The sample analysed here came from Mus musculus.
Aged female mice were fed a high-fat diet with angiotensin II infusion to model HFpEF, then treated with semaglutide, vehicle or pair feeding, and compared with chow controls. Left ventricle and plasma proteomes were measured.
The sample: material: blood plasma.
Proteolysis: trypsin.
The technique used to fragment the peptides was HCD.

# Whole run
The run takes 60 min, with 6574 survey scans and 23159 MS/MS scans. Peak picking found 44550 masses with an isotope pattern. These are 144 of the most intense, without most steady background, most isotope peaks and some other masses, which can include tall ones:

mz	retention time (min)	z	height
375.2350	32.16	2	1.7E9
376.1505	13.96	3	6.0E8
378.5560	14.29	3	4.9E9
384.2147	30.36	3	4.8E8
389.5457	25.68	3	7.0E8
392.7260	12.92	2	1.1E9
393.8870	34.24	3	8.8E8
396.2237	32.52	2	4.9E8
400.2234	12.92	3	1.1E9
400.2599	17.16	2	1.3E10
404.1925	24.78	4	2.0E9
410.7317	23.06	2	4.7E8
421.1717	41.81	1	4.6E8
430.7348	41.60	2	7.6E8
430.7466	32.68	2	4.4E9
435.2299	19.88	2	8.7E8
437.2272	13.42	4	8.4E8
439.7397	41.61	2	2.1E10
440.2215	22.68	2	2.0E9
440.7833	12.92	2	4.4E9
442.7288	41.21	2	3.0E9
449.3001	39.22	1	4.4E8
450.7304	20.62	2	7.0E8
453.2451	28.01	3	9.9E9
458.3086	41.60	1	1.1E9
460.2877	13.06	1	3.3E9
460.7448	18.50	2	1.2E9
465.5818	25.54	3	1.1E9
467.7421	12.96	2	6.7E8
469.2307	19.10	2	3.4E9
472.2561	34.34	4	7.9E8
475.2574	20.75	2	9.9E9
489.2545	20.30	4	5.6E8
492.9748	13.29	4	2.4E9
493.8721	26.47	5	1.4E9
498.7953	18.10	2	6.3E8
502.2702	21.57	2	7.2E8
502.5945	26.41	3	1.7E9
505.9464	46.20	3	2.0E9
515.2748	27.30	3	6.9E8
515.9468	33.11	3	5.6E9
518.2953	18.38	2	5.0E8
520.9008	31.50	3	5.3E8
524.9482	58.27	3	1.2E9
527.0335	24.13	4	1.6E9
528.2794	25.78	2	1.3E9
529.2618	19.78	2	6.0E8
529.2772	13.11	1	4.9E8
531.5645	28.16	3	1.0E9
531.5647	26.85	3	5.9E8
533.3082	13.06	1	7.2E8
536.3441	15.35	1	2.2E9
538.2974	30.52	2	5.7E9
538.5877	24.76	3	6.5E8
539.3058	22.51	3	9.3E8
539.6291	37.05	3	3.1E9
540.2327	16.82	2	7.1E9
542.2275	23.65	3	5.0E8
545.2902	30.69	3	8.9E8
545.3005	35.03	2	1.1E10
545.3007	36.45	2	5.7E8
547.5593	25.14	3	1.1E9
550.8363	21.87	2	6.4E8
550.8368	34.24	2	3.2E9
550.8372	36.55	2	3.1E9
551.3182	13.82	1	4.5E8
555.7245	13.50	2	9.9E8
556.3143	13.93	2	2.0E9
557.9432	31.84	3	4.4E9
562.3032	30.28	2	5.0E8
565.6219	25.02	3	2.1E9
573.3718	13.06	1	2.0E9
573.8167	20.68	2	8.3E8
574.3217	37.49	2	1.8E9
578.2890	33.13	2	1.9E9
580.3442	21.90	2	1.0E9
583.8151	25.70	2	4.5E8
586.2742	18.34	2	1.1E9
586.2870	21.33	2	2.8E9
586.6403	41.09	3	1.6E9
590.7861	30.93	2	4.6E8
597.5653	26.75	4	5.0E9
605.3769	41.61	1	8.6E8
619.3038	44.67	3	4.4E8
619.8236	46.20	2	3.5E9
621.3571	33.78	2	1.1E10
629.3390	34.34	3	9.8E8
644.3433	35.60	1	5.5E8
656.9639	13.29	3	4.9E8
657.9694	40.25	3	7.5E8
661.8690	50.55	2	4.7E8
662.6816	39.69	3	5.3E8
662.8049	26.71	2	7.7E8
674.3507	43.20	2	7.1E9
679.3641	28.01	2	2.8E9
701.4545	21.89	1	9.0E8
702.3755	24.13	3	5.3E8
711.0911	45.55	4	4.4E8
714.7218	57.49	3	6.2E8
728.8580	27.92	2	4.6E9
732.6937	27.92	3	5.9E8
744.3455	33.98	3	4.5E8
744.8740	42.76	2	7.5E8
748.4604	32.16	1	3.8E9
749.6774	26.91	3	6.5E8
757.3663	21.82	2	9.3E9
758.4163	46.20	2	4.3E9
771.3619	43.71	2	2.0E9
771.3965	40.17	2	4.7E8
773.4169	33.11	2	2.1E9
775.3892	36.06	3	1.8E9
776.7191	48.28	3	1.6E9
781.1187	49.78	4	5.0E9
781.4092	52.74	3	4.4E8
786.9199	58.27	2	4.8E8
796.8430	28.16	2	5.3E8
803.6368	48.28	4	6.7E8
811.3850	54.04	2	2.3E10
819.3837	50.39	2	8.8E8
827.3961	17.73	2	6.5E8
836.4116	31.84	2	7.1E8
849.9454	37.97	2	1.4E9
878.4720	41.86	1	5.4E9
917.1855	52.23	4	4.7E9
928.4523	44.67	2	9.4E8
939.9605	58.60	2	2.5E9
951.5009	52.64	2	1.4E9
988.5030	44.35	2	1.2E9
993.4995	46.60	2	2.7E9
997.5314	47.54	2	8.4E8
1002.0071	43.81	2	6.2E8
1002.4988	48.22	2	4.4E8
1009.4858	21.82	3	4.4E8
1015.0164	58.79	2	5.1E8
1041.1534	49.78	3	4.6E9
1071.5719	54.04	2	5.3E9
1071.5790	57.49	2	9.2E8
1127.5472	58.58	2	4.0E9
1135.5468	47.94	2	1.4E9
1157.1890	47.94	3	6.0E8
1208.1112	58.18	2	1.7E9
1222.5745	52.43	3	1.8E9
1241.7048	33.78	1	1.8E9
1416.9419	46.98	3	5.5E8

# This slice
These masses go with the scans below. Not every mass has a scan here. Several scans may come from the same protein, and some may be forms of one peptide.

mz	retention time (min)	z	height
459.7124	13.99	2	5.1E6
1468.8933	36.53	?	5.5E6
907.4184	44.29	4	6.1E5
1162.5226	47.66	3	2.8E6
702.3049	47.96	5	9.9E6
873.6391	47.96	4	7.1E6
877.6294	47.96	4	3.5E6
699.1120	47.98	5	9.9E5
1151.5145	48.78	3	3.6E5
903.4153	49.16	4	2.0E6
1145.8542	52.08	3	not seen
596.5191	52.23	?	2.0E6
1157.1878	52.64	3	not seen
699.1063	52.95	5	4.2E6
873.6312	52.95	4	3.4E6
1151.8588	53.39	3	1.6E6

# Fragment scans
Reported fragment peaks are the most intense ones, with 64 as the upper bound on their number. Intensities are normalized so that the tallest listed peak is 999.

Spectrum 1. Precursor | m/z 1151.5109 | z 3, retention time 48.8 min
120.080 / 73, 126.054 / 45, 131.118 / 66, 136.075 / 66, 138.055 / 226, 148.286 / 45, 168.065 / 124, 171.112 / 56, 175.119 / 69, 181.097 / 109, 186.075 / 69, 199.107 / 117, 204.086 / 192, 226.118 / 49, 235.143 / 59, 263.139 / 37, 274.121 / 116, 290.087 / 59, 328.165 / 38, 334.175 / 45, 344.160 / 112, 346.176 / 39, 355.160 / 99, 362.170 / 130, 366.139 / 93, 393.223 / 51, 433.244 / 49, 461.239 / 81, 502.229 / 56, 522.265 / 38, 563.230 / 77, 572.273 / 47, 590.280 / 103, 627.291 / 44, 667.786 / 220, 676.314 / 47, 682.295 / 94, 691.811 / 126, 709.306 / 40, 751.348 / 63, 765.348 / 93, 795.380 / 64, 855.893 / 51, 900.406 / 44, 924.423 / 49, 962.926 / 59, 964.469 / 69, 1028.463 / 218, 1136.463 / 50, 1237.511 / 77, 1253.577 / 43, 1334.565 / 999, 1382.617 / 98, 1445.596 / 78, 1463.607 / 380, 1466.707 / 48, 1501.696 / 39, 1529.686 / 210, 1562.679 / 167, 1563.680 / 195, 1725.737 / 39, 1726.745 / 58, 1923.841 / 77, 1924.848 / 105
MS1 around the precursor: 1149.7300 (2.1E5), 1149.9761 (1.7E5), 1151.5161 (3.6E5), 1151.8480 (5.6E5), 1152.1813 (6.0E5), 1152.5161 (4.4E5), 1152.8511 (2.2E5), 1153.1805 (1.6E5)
Peak labels: 175.119 [y1+ +R] | 393.223 [y3+ +AF] | 522.265 [y4+ +E] | 682.295 [y5+ +C[Carbamidomethyl]] | 795.380 [y6+ +I] | 924.423 [y7+ +E] | 1136.463 [y9+ +N[Ammonia-loss]D] | 1237.511 [y10+ +T] | 1334.565 [y11+ +P] | 667.786 [y11++] | 1463.607 [y12+ +E] | 1562.679 [y13+ +V] | 1725.737 [y14+ +Y] | 1923.841 [y16+ +PT] | 274.121 [b2+ +LC[Carbamidomethyl]] | 563.230 [b5+ +M[Oxidation]AA] | 676.314 [b6+ +L] | 900.406 [b8+ +SH] | 1028.463 [b9+ +Q] | 1253.577 [b11+ +PQ] | 627.291 [b11++] | 1382.617 [b12+ +E] | 691.811 [b12++] | 1529.686 [b13+ +F] | 765.348 [b13++] | 1445.596 [y12-H2O+] | 964.469 [b9-CH4SO+] | 1501.696 [a13+] | 171.112 [internal-PT-CO] | 181.097 [internal-PT-H2O] | 199.107 [internal-PT] | 226.118 [internal-QP] | 235.143 [internal-YV-CO] | 263.139 [internal-YV] | 328.165 [internal-FPT-H2O] | 344.160 [internal-PTY-H2O] | 346.176 [internal-FPT] | 355.160 [internal-PQE] | 362.170 [internal-PTY] | 461.239 [internal-PTYV] | 502.229 [internal-PQEF] | 590.280 [internal-PTYVE] | 120.080 [imm. F] | 136.075 [imm. Y] | 1563.680 [y13+ 13C] | 1726.745 [y14+ 13C] | 1924.848 [y16+ 13C]
Proposed peptide: LC[Carbamidomethyl]M[Oxidation]AALSHQPQEFPTYVEPTN[Ammonia-loss]DEIC[Carbamidomethyl]EAFR
Certainty: medium, 75%
Alternatives: something unlisted [very low, 25%]
From: Vitamin D-binding protein (Gc, P21614), if the peptide is right

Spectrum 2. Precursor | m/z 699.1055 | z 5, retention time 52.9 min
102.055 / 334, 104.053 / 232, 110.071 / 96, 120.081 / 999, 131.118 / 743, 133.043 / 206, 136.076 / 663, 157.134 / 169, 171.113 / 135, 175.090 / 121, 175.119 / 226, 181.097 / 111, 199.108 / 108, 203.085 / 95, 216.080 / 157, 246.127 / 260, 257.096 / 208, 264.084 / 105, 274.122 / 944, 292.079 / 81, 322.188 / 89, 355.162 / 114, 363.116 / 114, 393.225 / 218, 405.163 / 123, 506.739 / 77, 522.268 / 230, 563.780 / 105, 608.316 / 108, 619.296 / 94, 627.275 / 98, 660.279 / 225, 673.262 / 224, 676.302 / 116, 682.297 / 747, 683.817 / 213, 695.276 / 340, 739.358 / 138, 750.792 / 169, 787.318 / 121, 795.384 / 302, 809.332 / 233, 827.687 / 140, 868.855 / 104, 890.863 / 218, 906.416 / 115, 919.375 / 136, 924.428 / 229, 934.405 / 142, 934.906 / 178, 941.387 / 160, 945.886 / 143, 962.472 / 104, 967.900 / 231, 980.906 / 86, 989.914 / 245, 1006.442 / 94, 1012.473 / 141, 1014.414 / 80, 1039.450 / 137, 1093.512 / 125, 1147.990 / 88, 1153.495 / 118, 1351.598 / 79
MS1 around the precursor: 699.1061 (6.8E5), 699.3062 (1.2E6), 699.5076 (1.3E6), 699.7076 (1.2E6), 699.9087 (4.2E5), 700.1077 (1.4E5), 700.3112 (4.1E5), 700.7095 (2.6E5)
Peak labels: 175.119 [y1+ +R] | 322.188 [y2+ +F] | 393.225 [y3+ +A] | 522.268 [y4+ +E] | 682.297 [y5+ +C[Carbamidomethyl]] | 795.384 [y6+ +I] | 924.428 [y7+ +E] | 1039.450 [y8+ +D] | 1153.495 [y9+ +N] | 1351.598 [y11+ +PT] | 676.302 [y11++] | 809.332 [y13++ +VE[Cation:Ca]] | 890.863 [y14++ +Y] | 941.387 [y15++ +T] | 989.914 [y16++ +P] | 274.122 [b2+ +LC[Carbamidomethyl]] | 405.163 [b3+ +M] | 1012.473 [b9+] | 506.739 [b9++] | 619.296 [b11++ +PQ] | 683.817 [b12++ +E] | 906.416 [y7-H2O+] | 750.792 [y12-H2O++] | 980.906 [y16-H2O++] | 246.127 [a2+] | 171.113 [internal-PT-CO] | 175.090 [internal-MA-CO] | 181.097 [internal-PT-H2O] | 199.108 [internal-PT] | 203.085 [internal-MA] | 264.084 [internal-C[Carbamidomethyl]M-CO] | 292.079 [internal-C[Carbamidomethyl]M] | 355.162 [internal-PQE] | 363.116 [internal-C[Carbamidomethyl]MA] | 102.055 [imm. E] | 104.053 [imm. M] | 110.071 [imm. H] | 120.081 [imm. F] | 133.043 [imm. C(cam)] | 136.076 [imm. Y]
Proposed peptide: LC[Carbamidomethyl]MAALSHQPQEFPTYVEPTNDEIC[Carbamidomethyl]EAFR with a calcium ion in place of two protons (+37.947 Da) (unlocalised)
Certainty: fairly high, 90%
Alternatives: nothing close
From: Vitamin D-binding protein (Gc, P21614)

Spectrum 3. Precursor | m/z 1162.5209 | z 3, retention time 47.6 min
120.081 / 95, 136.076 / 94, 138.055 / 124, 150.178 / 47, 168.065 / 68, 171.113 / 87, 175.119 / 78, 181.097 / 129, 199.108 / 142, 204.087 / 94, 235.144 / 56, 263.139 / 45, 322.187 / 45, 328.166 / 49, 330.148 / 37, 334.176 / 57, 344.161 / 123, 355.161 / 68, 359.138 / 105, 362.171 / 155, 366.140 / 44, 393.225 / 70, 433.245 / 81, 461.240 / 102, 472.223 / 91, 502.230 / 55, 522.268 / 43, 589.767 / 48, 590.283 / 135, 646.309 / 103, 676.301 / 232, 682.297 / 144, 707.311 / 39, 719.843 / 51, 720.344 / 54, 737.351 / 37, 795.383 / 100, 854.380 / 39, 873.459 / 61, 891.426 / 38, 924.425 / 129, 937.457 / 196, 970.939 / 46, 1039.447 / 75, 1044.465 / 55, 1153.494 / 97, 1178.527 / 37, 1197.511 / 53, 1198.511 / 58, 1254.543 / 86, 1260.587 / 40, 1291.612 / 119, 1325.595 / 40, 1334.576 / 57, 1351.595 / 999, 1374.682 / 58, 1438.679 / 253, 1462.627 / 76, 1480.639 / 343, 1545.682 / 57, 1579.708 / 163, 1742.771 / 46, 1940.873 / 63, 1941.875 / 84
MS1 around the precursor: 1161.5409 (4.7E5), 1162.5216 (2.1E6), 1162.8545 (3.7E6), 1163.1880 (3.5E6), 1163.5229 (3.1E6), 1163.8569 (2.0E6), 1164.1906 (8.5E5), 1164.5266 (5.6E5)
Compared with scan 2, this peptide measures about 5.95 Da lighter. Shared peaks include that scan's y4+, y5+, y6+, y7+, y8+, y9+, y11+ and y11++.
Peak labels: 175.119 [y1+ +R] | 322.187 [y2+ +F] | 393.225 [y3+ +A] | 522.268 [y4+ +E] | 682.297 [y5+ +C[Carbamidomethyl]] | 795.383 [y6+ +I] | 924.425 [y7+ +E] | 1039.447 [y8+ +D] | 1153.494 [y9+ +N] | 1254.543 [y10+ +T] | 1351.595 [y11+ +P] | 676.301 [y11++] | 1480.639 [y12+ +E] | 1579.708 [y13+ +V] | 1742.771 [y14+ +Y] | 1940.873 [y16+ +PT] | 970.939 [y16++] | 1044.465 [b9+] | 1545.682 [b13+] | 1334.576 [y11-NH3+] | 1462.627 [y12-H2O+] | 171.113 [internal-PT-CO] | 181.097 [internal-PT-H2O] | 199.108 [internal-PT] | 235.144 [internal-YV-CO] | 263.139 [internal-YV] | 344.161 [internal-PTY-H2O] | 355.161 [internal-PQE] | 362.171 [internal-PTY] | 461.240 [internal-PTYV] | 502.230 [internal-PQEF] | 590.283 [internal-PTYVE] | 120.081 [imm. F] | 136.076 [imm. Y] | 1941.875 [y16+ 13C]
Proposed peptide: LC[Carbamidomethyl]M[Dioxidation]AALSHQPQEFPTYVEPTNDEIC[Carbamidomethyl]EAFR
Certainty: fairly high, 85%
Alternatives: something unlisted [very low, 15%]
From: Vitamin D-binding protein (Gc, P21614)

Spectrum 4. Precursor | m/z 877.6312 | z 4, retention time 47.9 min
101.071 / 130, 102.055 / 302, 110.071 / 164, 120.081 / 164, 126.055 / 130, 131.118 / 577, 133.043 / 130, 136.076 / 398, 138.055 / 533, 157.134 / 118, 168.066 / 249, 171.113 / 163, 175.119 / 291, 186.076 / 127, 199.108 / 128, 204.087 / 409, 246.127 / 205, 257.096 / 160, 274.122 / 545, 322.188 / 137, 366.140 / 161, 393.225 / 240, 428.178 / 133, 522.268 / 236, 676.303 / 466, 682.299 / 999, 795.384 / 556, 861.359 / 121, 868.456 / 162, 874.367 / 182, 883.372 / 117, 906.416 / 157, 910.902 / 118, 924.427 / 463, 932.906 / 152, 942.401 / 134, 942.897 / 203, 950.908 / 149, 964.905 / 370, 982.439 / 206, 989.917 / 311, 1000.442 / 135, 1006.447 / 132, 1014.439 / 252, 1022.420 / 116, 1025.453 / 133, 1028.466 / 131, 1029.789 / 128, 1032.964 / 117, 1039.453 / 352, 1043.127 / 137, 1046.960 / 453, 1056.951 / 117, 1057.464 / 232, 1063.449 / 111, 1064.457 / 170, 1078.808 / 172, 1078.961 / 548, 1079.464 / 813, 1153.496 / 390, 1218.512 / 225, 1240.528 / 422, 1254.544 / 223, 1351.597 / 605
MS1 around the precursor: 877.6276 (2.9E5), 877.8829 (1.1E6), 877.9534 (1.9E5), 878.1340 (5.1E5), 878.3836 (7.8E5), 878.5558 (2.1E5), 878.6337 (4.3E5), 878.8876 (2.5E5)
Peak labels: nothing assigned
Proposed peptide: no peptide assigned

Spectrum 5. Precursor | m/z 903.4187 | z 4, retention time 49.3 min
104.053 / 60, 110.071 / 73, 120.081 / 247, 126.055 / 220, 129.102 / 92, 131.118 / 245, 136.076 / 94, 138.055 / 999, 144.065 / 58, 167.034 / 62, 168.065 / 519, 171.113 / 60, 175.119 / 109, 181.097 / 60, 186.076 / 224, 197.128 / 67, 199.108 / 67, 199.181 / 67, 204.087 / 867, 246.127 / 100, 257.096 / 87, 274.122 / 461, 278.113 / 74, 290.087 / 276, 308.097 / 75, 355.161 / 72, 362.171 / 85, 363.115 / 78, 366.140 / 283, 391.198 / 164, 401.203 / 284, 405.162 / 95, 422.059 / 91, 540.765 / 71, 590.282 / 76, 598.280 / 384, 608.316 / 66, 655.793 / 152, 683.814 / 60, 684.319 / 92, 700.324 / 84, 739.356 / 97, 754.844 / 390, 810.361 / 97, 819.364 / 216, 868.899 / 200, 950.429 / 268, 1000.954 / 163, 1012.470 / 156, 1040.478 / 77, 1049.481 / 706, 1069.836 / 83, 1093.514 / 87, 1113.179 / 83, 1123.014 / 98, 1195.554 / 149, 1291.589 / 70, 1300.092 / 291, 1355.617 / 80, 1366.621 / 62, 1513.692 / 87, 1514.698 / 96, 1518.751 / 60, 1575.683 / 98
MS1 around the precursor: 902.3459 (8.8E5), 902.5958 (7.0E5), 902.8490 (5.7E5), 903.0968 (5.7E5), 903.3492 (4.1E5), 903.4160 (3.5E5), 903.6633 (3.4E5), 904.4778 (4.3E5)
Compared with scan 2, the neutral mass is about 119.15 Da heavier. The peaks in common include that scan's b2+, b3+, b9+, b12++ and y1+. Shifted by that mass, divided by the ion's charge: that scan's y13++ to 868.899 (y14++ here), y14++ to 950.429 (y15++ here), y15++ to 1000.954 (y16++ here), y16++ to 1049.481 (y17++ here).
Peak labels: 175.119 [y1+ +R] | 540.765 [y8++] | 1195.554 [y9+ +D] | 598.280 [y9++] | 655.793 [y10++ +N[Deamidated]] | 754.844 [y12++ +PT] | 819.364 [y13++ +E] | 868.899 [y14++ +V] | 950.429 [y15++ +Y] | 1000.954 [y16++ +T] | 1049.481 [y17++ +P] | 1123.014 [y18++ +F] | 1300.092 [y21++ +PQE] | 1113.179 [y28+++] | 274.122 [b2+ +LC[Carbamidomethyl]] | 405.162 [b3+ +M] | 1012.470 [b9+] | 1366.621 [b12+ +PQE] | 683.814 [b12++] | 1513.692 [b13+ +F] | 810.361 [y13-H2O++] | 1040.478 [y17-H2O++] | 1291.589 [y21-NH3++] | 1355.617 [y22-NH3++] | 246.127 [a2+] | 171.113 [internal-PT-CO] | 181.097 [internal-PT-H2O] | 199.108 [internal-PT] | 355.161 [internal-PQE] | 362.171 [internal-PTY] | 363.115 [internal-C[Carbamidomethyl]MA] | 590.282 [internal-PTYVE] | 104.053 [imm. M] | 110.071 [imm. H] | 120.081 [imm. F] | 136.076 [imm. Y] | 684.319 [b12++ 13C] | 1514.698 [b13+ 13C]
Proposed peptide: LC[Carbamidomethyl]MAALSHQPQEFPTYVEPTN[Deamidated]DEIC[Carbamidomethyl]EAFRR
Certainty: fairly high, 90%
Alternatives: nothing close
From: Vitamin D-binding protein (Gc, P21614)

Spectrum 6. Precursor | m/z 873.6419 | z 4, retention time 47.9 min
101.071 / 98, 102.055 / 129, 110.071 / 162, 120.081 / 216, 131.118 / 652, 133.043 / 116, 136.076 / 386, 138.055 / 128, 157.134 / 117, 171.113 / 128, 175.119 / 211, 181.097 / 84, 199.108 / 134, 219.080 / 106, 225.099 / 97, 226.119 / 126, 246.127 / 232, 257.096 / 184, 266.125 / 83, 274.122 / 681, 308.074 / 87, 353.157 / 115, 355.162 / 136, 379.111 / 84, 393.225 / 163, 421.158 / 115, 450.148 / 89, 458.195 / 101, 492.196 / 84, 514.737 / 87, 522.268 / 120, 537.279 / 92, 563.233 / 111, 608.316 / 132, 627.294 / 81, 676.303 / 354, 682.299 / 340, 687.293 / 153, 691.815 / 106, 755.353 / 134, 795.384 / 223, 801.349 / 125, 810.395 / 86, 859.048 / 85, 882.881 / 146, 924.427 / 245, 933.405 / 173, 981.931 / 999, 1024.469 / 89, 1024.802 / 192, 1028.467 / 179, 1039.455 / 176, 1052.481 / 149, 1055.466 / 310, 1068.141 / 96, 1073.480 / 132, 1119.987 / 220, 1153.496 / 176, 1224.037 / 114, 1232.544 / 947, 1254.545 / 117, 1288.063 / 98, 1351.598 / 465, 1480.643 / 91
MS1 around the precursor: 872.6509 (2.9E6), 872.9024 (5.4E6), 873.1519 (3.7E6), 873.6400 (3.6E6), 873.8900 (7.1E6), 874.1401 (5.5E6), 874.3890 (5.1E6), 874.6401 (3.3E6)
The same neutral mass as scan 2, in a different charge state, but 5 min earlier. A modification may sit on another residue here, which would move the fragments between the two sites. The peaks in common include scan 2's y3+, y4+, y5+, y6+, y7+, y8+, y9+ and y11+.
Peak labels: 175.119 [y1+ +R] | 393.225 [y3+ +AF] | 522.268 [y4+ +E] | 682.299 [y5+ +C[Carbamidomethyl]] | 795.384 [y6+ +I] | 924.427 [y7+ +E] | 1039.455 [y8+ +D] | 1153.496 [y9+ +N] | 1254.545 [y10+ +T] | 1351.598 [y11+ +P] | 801.349 [y13++ +VE[Cation:Na]] | 882.881 [y14++ +Y] | 933.405 [y15++ +T] | 981.931 [y16++ +P] | 1055.466 [y17++ +F] | 1119.987 [y18++ +E] | 1232.544 [y20++ +PQ] | 1024.469 [y26+++] | 1073.480 [y27+++ +M[Oxidation]] | 274.122 [b2+ +LC[Carbamidomethyl]] | 421.158 [b3+ +M[Oxidation]] | 492.196 [b4+ +A] | 563.233 [b5+ +A] | 1028.467 [b9+] | 514.737 [b9++] | 627.294 [b11++ +PQ] | 691.815 [b12++ +E] | 1224.037 [y20-NH3++] | 1288.063 [y21-NH3++] | 246.127 [a2+] | 171.113 [internal-PT-CO] | 181.097 [internal-PT-H2O] | 199.108 [internal-PT] | 219.080 [internal-M[Oxidation]A] | 225.099 [internal-SH] | 226.119 [internal-QP] | 266.125 [internal-HQ] | 308.074 [internal-C[Carbamidomethyl]M[Oxidation]] | 353.157 [internal-SHQ] | 355.162 [internal-PQE] | 379.111 [internal-C[Carbamidomethyl]M[Oxidation]A] | 450.148 [internal-C[Carbamidomethyl]M[Oxidation]AA] | 101.071 [imm. Q] | 102.055 [imm. E] | 110.071 [imm. H] | 120.081 [imm. F] | 133.043 [imm. C(cam)] | 136.076 [imm. Y] | 1024.802 [y26+++ 13C]
Proposed peptide: LC[Carbamidomethyl]M[Oxidation]AALSHQPQEFPTYVEPTNDEIC[Carbamidomethyl]EAFR, carrying a sodium ion in place of a proton (+21.982 Da) at an undetermined site
Certainty: fairly high, 90%
Alternatives: nothing close
From: Vitamin D-binding protein (Gc, P21614)

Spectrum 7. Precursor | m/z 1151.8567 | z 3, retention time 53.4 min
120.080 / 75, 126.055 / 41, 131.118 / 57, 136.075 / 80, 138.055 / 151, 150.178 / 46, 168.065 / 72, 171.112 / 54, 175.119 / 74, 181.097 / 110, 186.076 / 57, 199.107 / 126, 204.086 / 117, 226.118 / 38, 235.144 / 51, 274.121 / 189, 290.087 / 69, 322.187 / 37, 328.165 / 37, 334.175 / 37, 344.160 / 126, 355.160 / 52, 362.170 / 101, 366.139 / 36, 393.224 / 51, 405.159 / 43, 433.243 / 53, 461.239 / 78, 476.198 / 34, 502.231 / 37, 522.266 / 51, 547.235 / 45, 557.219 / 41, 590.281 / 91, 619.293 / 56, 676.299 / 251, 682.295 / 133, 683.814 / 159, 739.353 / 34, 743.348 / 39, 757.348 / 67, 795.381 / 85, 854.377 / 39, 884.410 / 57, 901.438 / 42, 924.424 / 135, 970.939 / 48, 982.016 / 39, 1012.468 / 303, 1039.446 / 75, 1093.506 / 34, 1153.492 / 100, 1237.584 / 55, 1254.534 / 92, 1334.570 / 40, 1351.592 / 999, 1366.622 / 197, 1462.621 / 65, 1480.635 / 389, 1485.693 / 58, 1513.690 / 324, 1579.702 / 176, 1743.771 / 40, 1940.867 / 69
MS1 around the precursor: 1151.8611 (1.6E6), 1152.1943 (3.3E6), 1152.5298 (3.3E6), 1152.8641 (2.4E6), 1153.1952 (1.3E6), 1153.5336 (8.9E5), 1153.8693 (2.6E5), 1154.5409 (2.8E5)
Compared with scan 3, the neutral mass is about 31.99 Da lighter. Recurring here: that scan's y9+, y10+, y11+, y11++, y12+, y13+, y16+ and y16++. Shifted by that mass: that scan's b9+ to 1012.468, b13+ to 1513.690.
Peak labels: 175.119 [y1+ +R] | 322.187 [y2+ +F] | 393.224 [y3+ +A] | 522.266 [y4+ +E] | 682.295 [y5+ +C[Carbamidomethyl]] | 795.381 [y6+ +I] | 924.424 [y7+ +E] | 1039.446 [y8+ +D] | 1153.492 [y9+ +N] | 1254.534 [y10+ +T] | 1351.592 [y11+ +P] | 676.299 [y11++] | 1480.635 [y12+ +E] | 1579.702 [y13+ +V] | 1940.867 [y16+ +PTY] | 970.939 [y16++] | 274.121 [b2+ +LC[Carbamidomethyl]] | 405.159 [b3+ +M] | 476.198 [b4+ +A] | 547.235 [b5+ +A] | 884.410 [b8+ +LSH] | 1012.468 [b9+ +Q] | 1237.584 [b11+ +PQ] | 619.293 [b11++] | 1366.622 [b12+ +E] | 683.814 [b12++] | 1513.690 [b13+ +F] | 757.348 [b13++] | 1334.570 [y11-NH3+] | 1462.621 [y12-H2O+] | 1485.693 [a13+] | 171.112 [internal-PT-CO] | 181.097 [internal-PT-H2O] | 199.107 [internal-PT] | 226.118 [internal-QP] | 344.160 [internal-PTY-H2O] | 355.160 [internal-PQE] | 362.170 [internal-PTY] | 461.239 [internal-PTYV] | 502.231 [internal-PQEF] | 557.219 [internal-PTNDE] | 590.281 [internal-PTYVE] | 120.080 [imm. F] | 136.075 [imm. Y]
Proposed peptide: LC[Carbamidomethyl]MAALSHQPQEFPTYVEPTNDEIC[Carbamidomethyl]EAFR
Certainty: high, 99%
Alternatives: nothing close
From: Vitamin D-binding protein (Gc, P21614)

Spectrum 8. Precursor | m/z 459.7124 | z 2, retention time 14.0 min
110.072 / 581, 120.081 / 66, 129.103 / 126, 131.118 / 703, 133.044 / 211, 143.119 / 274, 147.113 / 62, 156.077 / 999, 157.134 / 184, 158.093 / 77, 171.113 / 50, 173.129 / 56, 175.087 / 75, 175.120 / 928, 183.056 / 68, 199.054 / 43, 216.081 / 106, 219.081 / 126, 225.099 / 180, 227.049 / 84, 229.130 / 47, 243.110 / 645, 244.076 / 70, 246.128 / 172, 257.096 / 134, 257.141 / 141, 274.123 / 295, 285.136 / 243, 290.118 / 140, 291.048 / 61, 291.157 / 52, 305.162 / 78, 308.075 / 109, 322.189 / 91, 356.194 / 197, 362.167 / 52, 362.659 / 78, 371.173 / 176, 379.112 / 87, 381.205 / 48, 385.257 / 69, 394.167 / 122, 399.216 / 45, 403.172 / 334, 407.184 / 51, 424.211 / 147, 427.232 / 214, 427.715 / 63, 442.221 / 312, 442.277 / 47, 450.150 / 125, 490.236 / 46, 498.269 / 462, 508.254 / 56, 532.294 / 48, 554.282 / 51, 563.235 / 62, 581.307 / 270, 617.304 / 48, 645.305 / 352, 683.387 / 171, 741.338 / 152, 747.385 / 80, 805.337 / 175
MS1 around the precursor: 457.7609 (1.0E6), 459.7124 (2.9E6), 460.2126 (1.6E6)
Peak labels: 156.077 [y1+ +H] | 243.110 [y2+ +S] | 356.194 [y3+ +L] | 427.232 [y4+ +A] | 498.269 [y5+ +A] | 645.305 [y6+ +M[Oxidation]] | 805.337 [y7+ +C[Carbamidomethyl]] | 403.172 [y7++] | 274.123 [b2+ +LC[Carbamidomethyl]] | 563.235 [b5+ +M[Oxidation]AA] | 225.099 [y2-H2O+] | 581.307 [y6-CH4SO+] | 741.338 [y7-CH4SO+] | 371.173 [y7-CH4SO++] | 394.167 [y7-H2O++] | 246.128 [a2+] | 427.715 [precursor-CH4SO++] | 219.081 [internal-M[Oxidation]A] | 290.118 [internal-M[Oxidation]AA] | 308.075 [internal-C[Carbamidomethyl]M[Oxidation]] | 379.112 [internal-C[Carbamidomethyl]M[Oxidation]A] | 450.150 [internal-C[Carbamidomethyl]M[Oxidation]AA] | 110.072 [imm. H] | 133.044 [imm. C(cam)]
Proposed peptide: LC[Carbamidomethyl]M[Oxidation]AALSH
Certainty: high, 99%
Alternatives: nothing close
From: Vitamin D-binding protein (Gc, P21614)

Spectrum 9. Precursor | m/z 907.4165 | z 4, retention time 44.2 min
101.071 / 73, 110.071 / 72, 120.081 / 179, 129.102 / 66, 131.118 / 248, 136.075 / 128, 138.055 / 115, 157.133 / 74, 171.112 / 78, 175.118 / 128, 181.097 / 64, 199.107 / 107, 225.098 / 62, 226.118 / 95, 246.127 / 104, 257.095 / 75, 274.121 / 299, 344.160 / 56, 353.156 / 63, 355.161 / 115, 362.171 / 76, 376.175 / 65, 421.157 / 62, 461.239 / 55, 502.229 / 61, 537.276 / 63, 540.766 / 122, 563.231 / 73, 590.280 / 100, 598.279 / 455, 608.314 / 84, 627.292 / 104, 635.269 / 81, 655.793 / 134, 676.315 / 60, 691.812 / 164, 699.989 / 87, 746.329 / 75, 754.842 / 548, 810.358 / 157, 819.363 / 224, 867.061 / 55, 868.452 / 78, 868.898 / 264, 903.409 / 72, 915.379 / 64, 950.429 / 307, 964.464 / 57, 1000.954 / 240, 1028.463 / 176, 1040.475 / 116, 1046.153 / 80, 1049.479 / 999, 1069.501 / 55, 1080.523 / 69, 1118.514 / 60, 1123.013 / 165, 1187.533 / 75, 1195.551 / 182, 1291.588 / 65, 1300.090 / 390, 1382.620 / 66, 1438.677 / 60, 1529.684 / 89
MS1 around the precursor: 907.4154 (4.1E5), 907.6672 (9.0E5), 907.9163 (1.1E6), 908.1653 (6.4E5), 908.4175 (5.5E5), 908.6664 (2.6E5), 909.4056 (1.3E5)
Against scan 5, this peptide measures about 15.99 Da heavier. Shared peaks include that scan's y12++, y13++, y14++, y15++, y16++, y17++, y18++ and y21++. Shifted by that mass, divided by the ion's charge: that scan's b3+ to 421.157, b9+ to 1028.463, b12+ to 1382.620, b12++ to 691.812, b13+ to 1529.684.
Peak labels: 175.118 [y1+ +R] | 1080.523 [y8+] | 540.766 [y8++] | 1195.551 [y9+ +D] | 598.279 [y9++] | 655.793 [y10++ +N[Deamidated]] | 754.842 [y12++ +PT] | 819.363 [y13++ +E] | 868.898 [y14++ +V] | 950.429 [y15++ +Y] | 1000.954 [y16++ +T] | 1049.479 [y17++ +P] | 699.989 [y17+++] | 1123.013 [y18++ +F] | 1187.533 [y19++ +E] | 1300.090 [y21++ +PQ] | 867.061 [y21+++] | 1069.501 [y27+++] | 1118.514 [y28+++ +M[Oxidation]] | 274.121 [b2+ +LC[Carbamidomethyl]] | 421.157 [b3+ +M[Oxidation]] | 563.231 [b5+ +AA] | 676.315 [b6+ +L] | 1028.463 [b9+ +SHQ] | 627.292 [b11++ +PQ] | 1382.620 [b12+ +E] | 691.812 [b12++] | 1529.684 [b13+ +F] | 746.329 [y12-NH3++] | 810.358 [y13-H2O++] | 1040.475 [y17-H2O++] | 1291.588 [y21-NH3++] | 964.464 [b9-CH4SO+] | 246.127 [a2+] | 171.112 [internal-PT-CO] | 181.097 [internal-PT-H2O] | 199.107 [internal-PT] | 225.098 [internal-SH] | 226.118 [internal-QP] | 344.160 [internal-PTY-H2O] | 353.156 [internal-SHQ] | 355.161 [internal-PQE] | 362.171 [internal-PTY] | 461.239 [internal-PTYV] | 502.229 [internal-PQEF] | 590.280 [internal-PTYVE] | 101.071 [imm. Q] | 110.071 [imm. H] | 120.081 [imm. F] | 136.075 [imm. Y]
Proposed peptide: LC[Carbamidomethyl]M[Oxidation]AALSHQPQEFPTYVEPTN[Deamidated]DEIC[Carbamidomethyl]EAFRR
Certainty: high, 99%
Alternatives: nothing close
From: Vitamin D-binding protein (Gc, P21614)

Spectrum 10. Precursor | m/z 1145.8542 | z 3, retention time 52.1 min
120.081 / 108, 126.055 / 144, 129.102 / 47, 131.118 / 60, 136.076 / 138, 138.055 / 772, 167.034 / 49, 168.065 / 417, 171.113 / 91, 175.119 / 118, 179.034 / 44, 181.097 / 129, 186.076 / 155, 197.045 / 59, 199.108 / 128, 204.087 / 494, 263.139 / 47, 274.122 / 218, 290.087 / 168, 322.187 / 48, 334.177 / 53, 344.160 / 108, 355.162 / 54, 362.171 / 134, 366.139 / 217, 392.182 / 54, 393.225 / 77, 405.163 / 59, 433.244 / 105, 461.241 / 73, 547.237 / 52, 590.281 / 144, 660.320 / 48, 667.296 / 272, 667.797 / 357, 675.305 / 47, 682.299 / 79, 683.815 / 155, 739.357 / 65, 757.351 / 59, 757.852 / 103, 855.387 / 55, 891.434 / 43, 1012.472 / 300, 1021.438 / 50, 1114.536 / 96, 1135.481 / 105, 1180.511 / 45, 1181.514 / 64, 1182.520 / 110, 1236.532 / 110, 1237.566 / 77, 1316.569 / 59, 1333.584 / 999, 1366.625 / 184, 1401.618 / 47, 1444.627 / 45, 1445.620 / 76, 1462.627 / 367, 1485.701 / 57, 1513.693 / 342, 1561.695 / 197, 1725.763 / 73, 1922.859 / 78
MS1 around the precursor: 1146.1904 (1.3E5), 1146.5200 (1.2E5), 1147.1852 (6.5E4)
Relative to scan 7, this peptide measures about 18.01 Da lighter. Recurring here: that scan's b12+, b12++, b13+, b13++, y1+, y2+, y3+ and y5+. Shifted by that mass, divided by the ion's charge: that scan's y8+ to 1021.438, y9+ to 1135.481, y10+ to 1236.532, y11+ to 1333.584, y11++ to 667.296.
Peak labels: 175.119 [y1+ +R] | 322.187 [y2+ +F] | 393.225 [y3+ +A] | 682.299 [y5+ +C[Carbamidomethyl]E] | 1021.438 [y8+ +D[Dehydrated]EI] | 1135.481 [y9+ +N] | 1236.532 [y10+ +T] | 1333.584 [y11+ +P] | 667.296 [y11++] | 1462.627 [y12+ +E] | 1561.695 [y13+ +V] | 1922.859 [y16+ +PTY] | 274.122 [b2+ +LC[Carbamidomethyl]] | 405.163 [b3+ +M] | 547.237 [b5+ +AA] | 660.320 [b6+ +L] | 1012.472 [b9+ +SHQ] | 1366.625 [b12+ +PQE] | 683.815 [b12++] | 1513.693 [b13+ +F] | 757.351 [b13++] | 1316.569 [y11-NH3+] | 1444.627 [y12-H2O+] | 675.305 [b12-NH3++] | 1485.701 [a13+] | 171.113 [internal-PT-CO] | 181.097 [internal-PT-H2O] | 199.108 [internal-PT] | 263.139 [internal-YV] | 344.160 [internal-PTY-H2O] | 355.162 [internal-PQE] | 362.171 [internal-PTY] | 392.182 [internal-YVE] | 461.241 [internal-PTYV] | 590.281 [internal-PTYVE] | 120.081 [imm. F] | 136.076 [imm. Y] | 667.797 [y11++ 13C] | 757.852 [b13++ 13C] | 1445.620 [y12-H2O+ 13C]
Proposed peptide: LC[Carbamidomethyl]MAALSHQPQEFPTYVEPTND[Dehydrated]EIC[Carbamidomethyl]EAFR
Certainty: medium, 70%
Alternatives: LC[Carbamidomethyl]MAALSHQPQEFPTYVEPTNDE[Dehydrated]IC[Carbamidomethyl]EAFR [very low, 15%]; something unlisted [very low, 15%]
From: Vitamin D-binding protein (Gc, P21614)

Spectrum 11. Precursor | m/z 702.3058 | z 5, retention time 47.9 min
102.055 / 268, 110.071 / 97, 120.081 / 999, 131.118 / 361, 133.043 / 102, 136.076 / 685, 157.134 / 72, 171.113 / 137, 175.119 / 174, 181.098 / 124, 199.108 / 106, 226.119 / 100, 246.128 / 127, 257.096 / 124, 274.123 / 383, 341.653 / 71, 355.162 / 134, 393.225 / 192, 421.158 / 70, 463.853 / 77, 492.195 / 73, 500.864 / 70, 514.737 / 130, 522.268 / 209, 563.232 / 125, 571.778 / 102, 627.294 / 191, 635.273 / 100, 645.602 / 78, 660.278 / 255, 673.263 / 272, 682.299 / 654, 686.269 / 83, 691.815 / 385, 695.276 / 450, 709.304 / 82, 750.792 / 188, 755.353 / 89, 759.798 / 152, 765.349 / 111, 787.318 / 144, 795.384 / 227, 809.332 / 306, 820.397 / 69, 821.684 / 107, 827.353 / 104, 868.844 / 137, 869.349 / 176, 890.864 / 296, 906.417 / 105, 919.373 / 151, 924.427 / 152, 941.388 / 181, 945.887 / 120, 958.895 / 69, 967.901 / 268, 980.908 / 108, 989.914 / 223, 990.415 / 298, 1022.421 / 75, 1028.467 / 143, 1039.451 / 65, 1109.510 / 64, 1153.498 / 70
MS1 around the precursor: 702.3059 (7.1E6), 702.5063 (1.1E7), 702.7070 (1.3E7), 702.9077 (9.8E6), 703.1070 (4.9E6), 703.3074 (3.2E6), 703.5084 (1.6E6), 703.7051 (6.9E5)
Against scan 2, the neutral mass is about 16.00 Da heavier. Shared peaks include scan 2's y6+, y7+, y8+, y9+, y13++, y14++, y15++ and y16++. Moved by the same mass, divided by the ion's charge: scan 2's b3+ to 421.158, b9+ to 1028.467, b9++ to 514.737, b11++ to 627.294, b12++ to 691.815.
Peak labels: 175.119 [y1+ +R] | 393.225 [y3+ +AF] | 522.268 [y4+ +E] | 682.299 [y5+ +C[Carbamidomethyl]] | 341.653 [y5++] | 795.384 [y6+ +I] | 924.427 [y7+ +E] | 1039.451 [y8+ +D] | 1153.498 [y9+ +N] | 759.798 [y12++ +E[Cation:Ca]PT] | 809.332 [y13++ +V] | 890.864 [y14++ +Y] | 941.388 [y15++ +T] | 989.914 [y16++ +P] | 274.123 [b2+ +LC[Carbamidomethyl]] | 421.158 [b3+ +M[Oxidation]] | 492.195 [b4+ +A] | 563.232 [b5+ +A] | 1028.467 [b9+] | 514.737 [b9++] | 627.294 [b11++ +PQ] | 691.815 [b12++ +E] | 765.349 [b13++ +F] | 906.417 [y7-H2O+] | 1022.421 [y8-NH3+] | 750.792 [y12-H2O++] | 980.908 [y16-H2O++] | 246.128 [a2+] | 171.113 [internal-PT-CO] | 181.098 [internal-PT-H2O] | 199.108 [internal-PT] | 226.119 [internal-QP] | 355.162 [internal-PQE] | 102.055 [imm. E] | 110.071 [imm. H] | 120.081 [imm. F] | 133.043 [imm. C(cam)] | 136.076 [imm. Y] | 990.415 [y16++ 13C]
Proposed peptide: LC[Carbamidomethyl]M[Oxidation]AALSHQPQEFPTYVEPTNDEIC[Carbamidomethyl]EAFR + a calcium ion in place of two protons (+37.947 Da) (site open)
Certainty: fairly high, 90%
Alternatives: nothing close
From: Vitamin D-binding protein (Gc, P21614)

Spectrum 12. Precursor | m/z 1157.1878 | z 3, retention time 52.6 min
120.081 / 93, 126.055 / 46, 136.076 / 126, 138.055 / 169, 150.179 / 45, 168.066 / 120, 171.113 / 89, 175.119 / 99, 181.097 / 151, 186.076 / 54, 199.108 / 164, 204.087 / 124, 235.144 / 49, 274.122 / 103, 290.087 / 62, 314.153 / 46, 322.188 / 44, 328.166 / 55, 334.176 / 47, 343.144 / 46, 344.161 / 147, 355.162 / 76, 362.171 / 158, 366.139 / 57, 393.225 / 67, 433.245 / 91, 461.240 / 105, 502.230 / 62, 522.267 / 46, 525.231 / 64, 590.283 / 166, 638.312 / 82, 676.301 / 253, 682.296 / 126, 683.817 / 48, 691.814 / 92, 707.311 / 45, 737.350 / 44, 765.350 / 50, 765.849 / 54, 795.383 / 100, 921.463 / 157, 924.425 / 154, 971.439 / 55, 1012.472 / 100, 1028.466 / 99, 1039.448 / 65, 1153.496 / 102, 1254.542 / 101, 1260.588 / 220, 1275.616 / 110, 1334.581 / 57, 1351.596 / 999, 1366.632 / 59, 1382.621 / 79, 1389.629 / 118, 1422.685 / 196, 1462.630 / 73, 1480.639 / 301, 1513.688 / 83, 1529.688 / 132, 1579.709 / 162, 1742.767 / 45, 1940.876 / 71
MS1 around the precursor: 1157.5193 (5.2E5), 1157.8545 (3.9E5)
Against scan 7, this peptide measures about 15.99 Da heavier. Recurring here: scan 7's y8+, y9+, y10+, y11+, y11++, y12+, y13+ and y16+. Shifted by that mass, divided by the ion's charge: scan 7's b9+ to 1028.466, b12+ to 1382.621, b12++ to 691.814, b13+ to 1529.688, b13++ to 765.350.
Peak labels: 175.119 [y1+ +R] | 322.188 [y2+ +F] | 393.225 [y3+ +A] | 522.267 [y4+ +E] | 682.296 [y5+ +C[Carbamidomethyl]] | 795.383 [y6+ +I] | 924.425 [y7+ +E] | 1039.448 [y8+ +D] | 1153.496 [y9+ +N] | 1254.542 [y10+ +T] | 1351.596 [y11+ +P] | 676.301 [y11++] | 1480.639 [y12+ +E] | 1579.709 [y13+ +V] | 1742.767 [y14+ +Y] | 1940.876 [y16+ +PT] | 274.122 [b2+ +LC[Carbamidomethyl]] | 1028.466 [b9+] | 1382.621 [b12+ +PQE] | 691.814 [b12++] | 1529.688 [b13+ +F] | 765.350 [b13++] | 1334.581 [y11-NH3+] | 1462.630 [y12-H2O+] | 171.113 [internal-PT-CO] | 181.097 [internal-PT-H2O] | 199.108 [internal-PT] | 344.161 [internal-PTY-H2O] | 355.162 [internal-PQE] | 362.171 [internal-PTY] | 461.240 [internal-PTYV] | 502.230 [internal-PQEF] | 590.283 [internal-PTYVE] | 120.081 [imm. F] | 136.076 [imm. Y] | 765.849 [b13++ 13C]
Proposed peptide: LC[Carbamidomethyl]M[Oxidation]AALSHQPQEFPTYVEPTNDEIC[Carbamidomethyl]EAFR
Certainty: high, 99%
Alternatives: nothing close
From: Vitamin D-binding protein (Gc, P21614)

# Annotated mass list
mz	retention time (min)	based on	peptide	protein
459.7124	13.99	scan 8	LC[Carbamidomethyl]M[Oxidation]AALSH	Gc
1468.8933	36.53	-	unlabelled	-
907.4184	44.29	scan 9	LC[Carbamidomethyl]M[Oxidation]AALSHQPQEFPTYVEPTN[Deamidated]DEIC[Carbamidomethyl]EAFRR	Gc
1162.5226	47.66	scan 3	LC[Carbamidomethyl]M[Dioxidation]AALSHQPQEFPTYVEPTNDEIC[Carbamidomethyl]EAFR	Gc
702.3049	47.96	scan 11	LC[Carbamidomethyl]M[Oxidation]AALSHQPQEFPTYVEPTNDEIC[Carbamidomethyl]EAFR, carrying a calcium ion in place of two protons (+37.947 Da) at an undetermined site	Gc
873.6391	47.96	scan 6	LC[Carbamidomethyl]M[Oxidation]AALSHQPQEFPTYVEPTNDEIC[Carbamidomethyl]EAFR, carrying a sodium ion in place of a proton (+21.982 Da) at an undetermined site	Gc
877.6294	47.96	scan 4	unlabelled	-
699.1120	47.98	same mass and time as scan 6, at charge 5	LC[Carbamidomethyl]M[Oxidation]AALSHQPQEFPTYVEPTNDEIC[Carbamidomethyl]EAFR plus a sodium ion in place of a proton (+21.982 Da), site not determined	Gc
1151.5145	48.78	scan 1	LC[Carbamidomethyl]M[Oxidation]AALSHQPQEFPTYVEPTN[Ammonia-loss]DEIC[Carbamidomethyl]EAFR (uncertain)	Gc, if the peptide is right
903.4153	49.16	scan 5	LC[Carbamidomethyl]MAALSHQPQEFPTYVEPTN[Deamidated]DEIC[Carbamidomethyl]EAFRR	Gc
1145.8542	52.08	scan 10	LC[Carbamidomethyl]MAALSHQPQEFPTYVEPTND[Dehydrated]EIC[Carbamidomethyl]EAFR (site uncertain)	Gc
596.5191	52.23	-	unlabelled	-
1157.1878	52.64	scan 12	LC[Carbamidomethyl]M[Oxidation]AALSHQPQEFPTYVEPTNDEIC[Carbamidomethyl]EAFR	Gc
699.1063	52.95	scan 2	LC[Carbamidomethyl]MAALSHQPQEFPTYVEPTNDEIC[Carbamidomethyl]EAFR with a calcium ion in place of two protons (+37.947 Da); the site is not settled	Gc
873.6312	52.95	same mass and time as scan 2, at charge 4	LC[Carbamidomethyl]MAALSHQPQEFPTYVEPTNDEIC[Carbamidomethyl]EAFR + a calcium ion in place of two protons (+37.947 Da) (site open)	Gc
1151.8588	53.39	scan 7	LC[Carbamidomethyl]MAALSHQPQEFPTYVEPTNDEIC[Carbamidomethyl]EAFR	Gc

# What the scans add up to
- Scans 2, 3, 5, 6, 7, 8, 9, 10, 11 and 12: 3 peptides of Vitamin D-binding protein (Gc, P21614). These scans cover residues 121-150 of its 476 residues. Scan 1 may belong here too.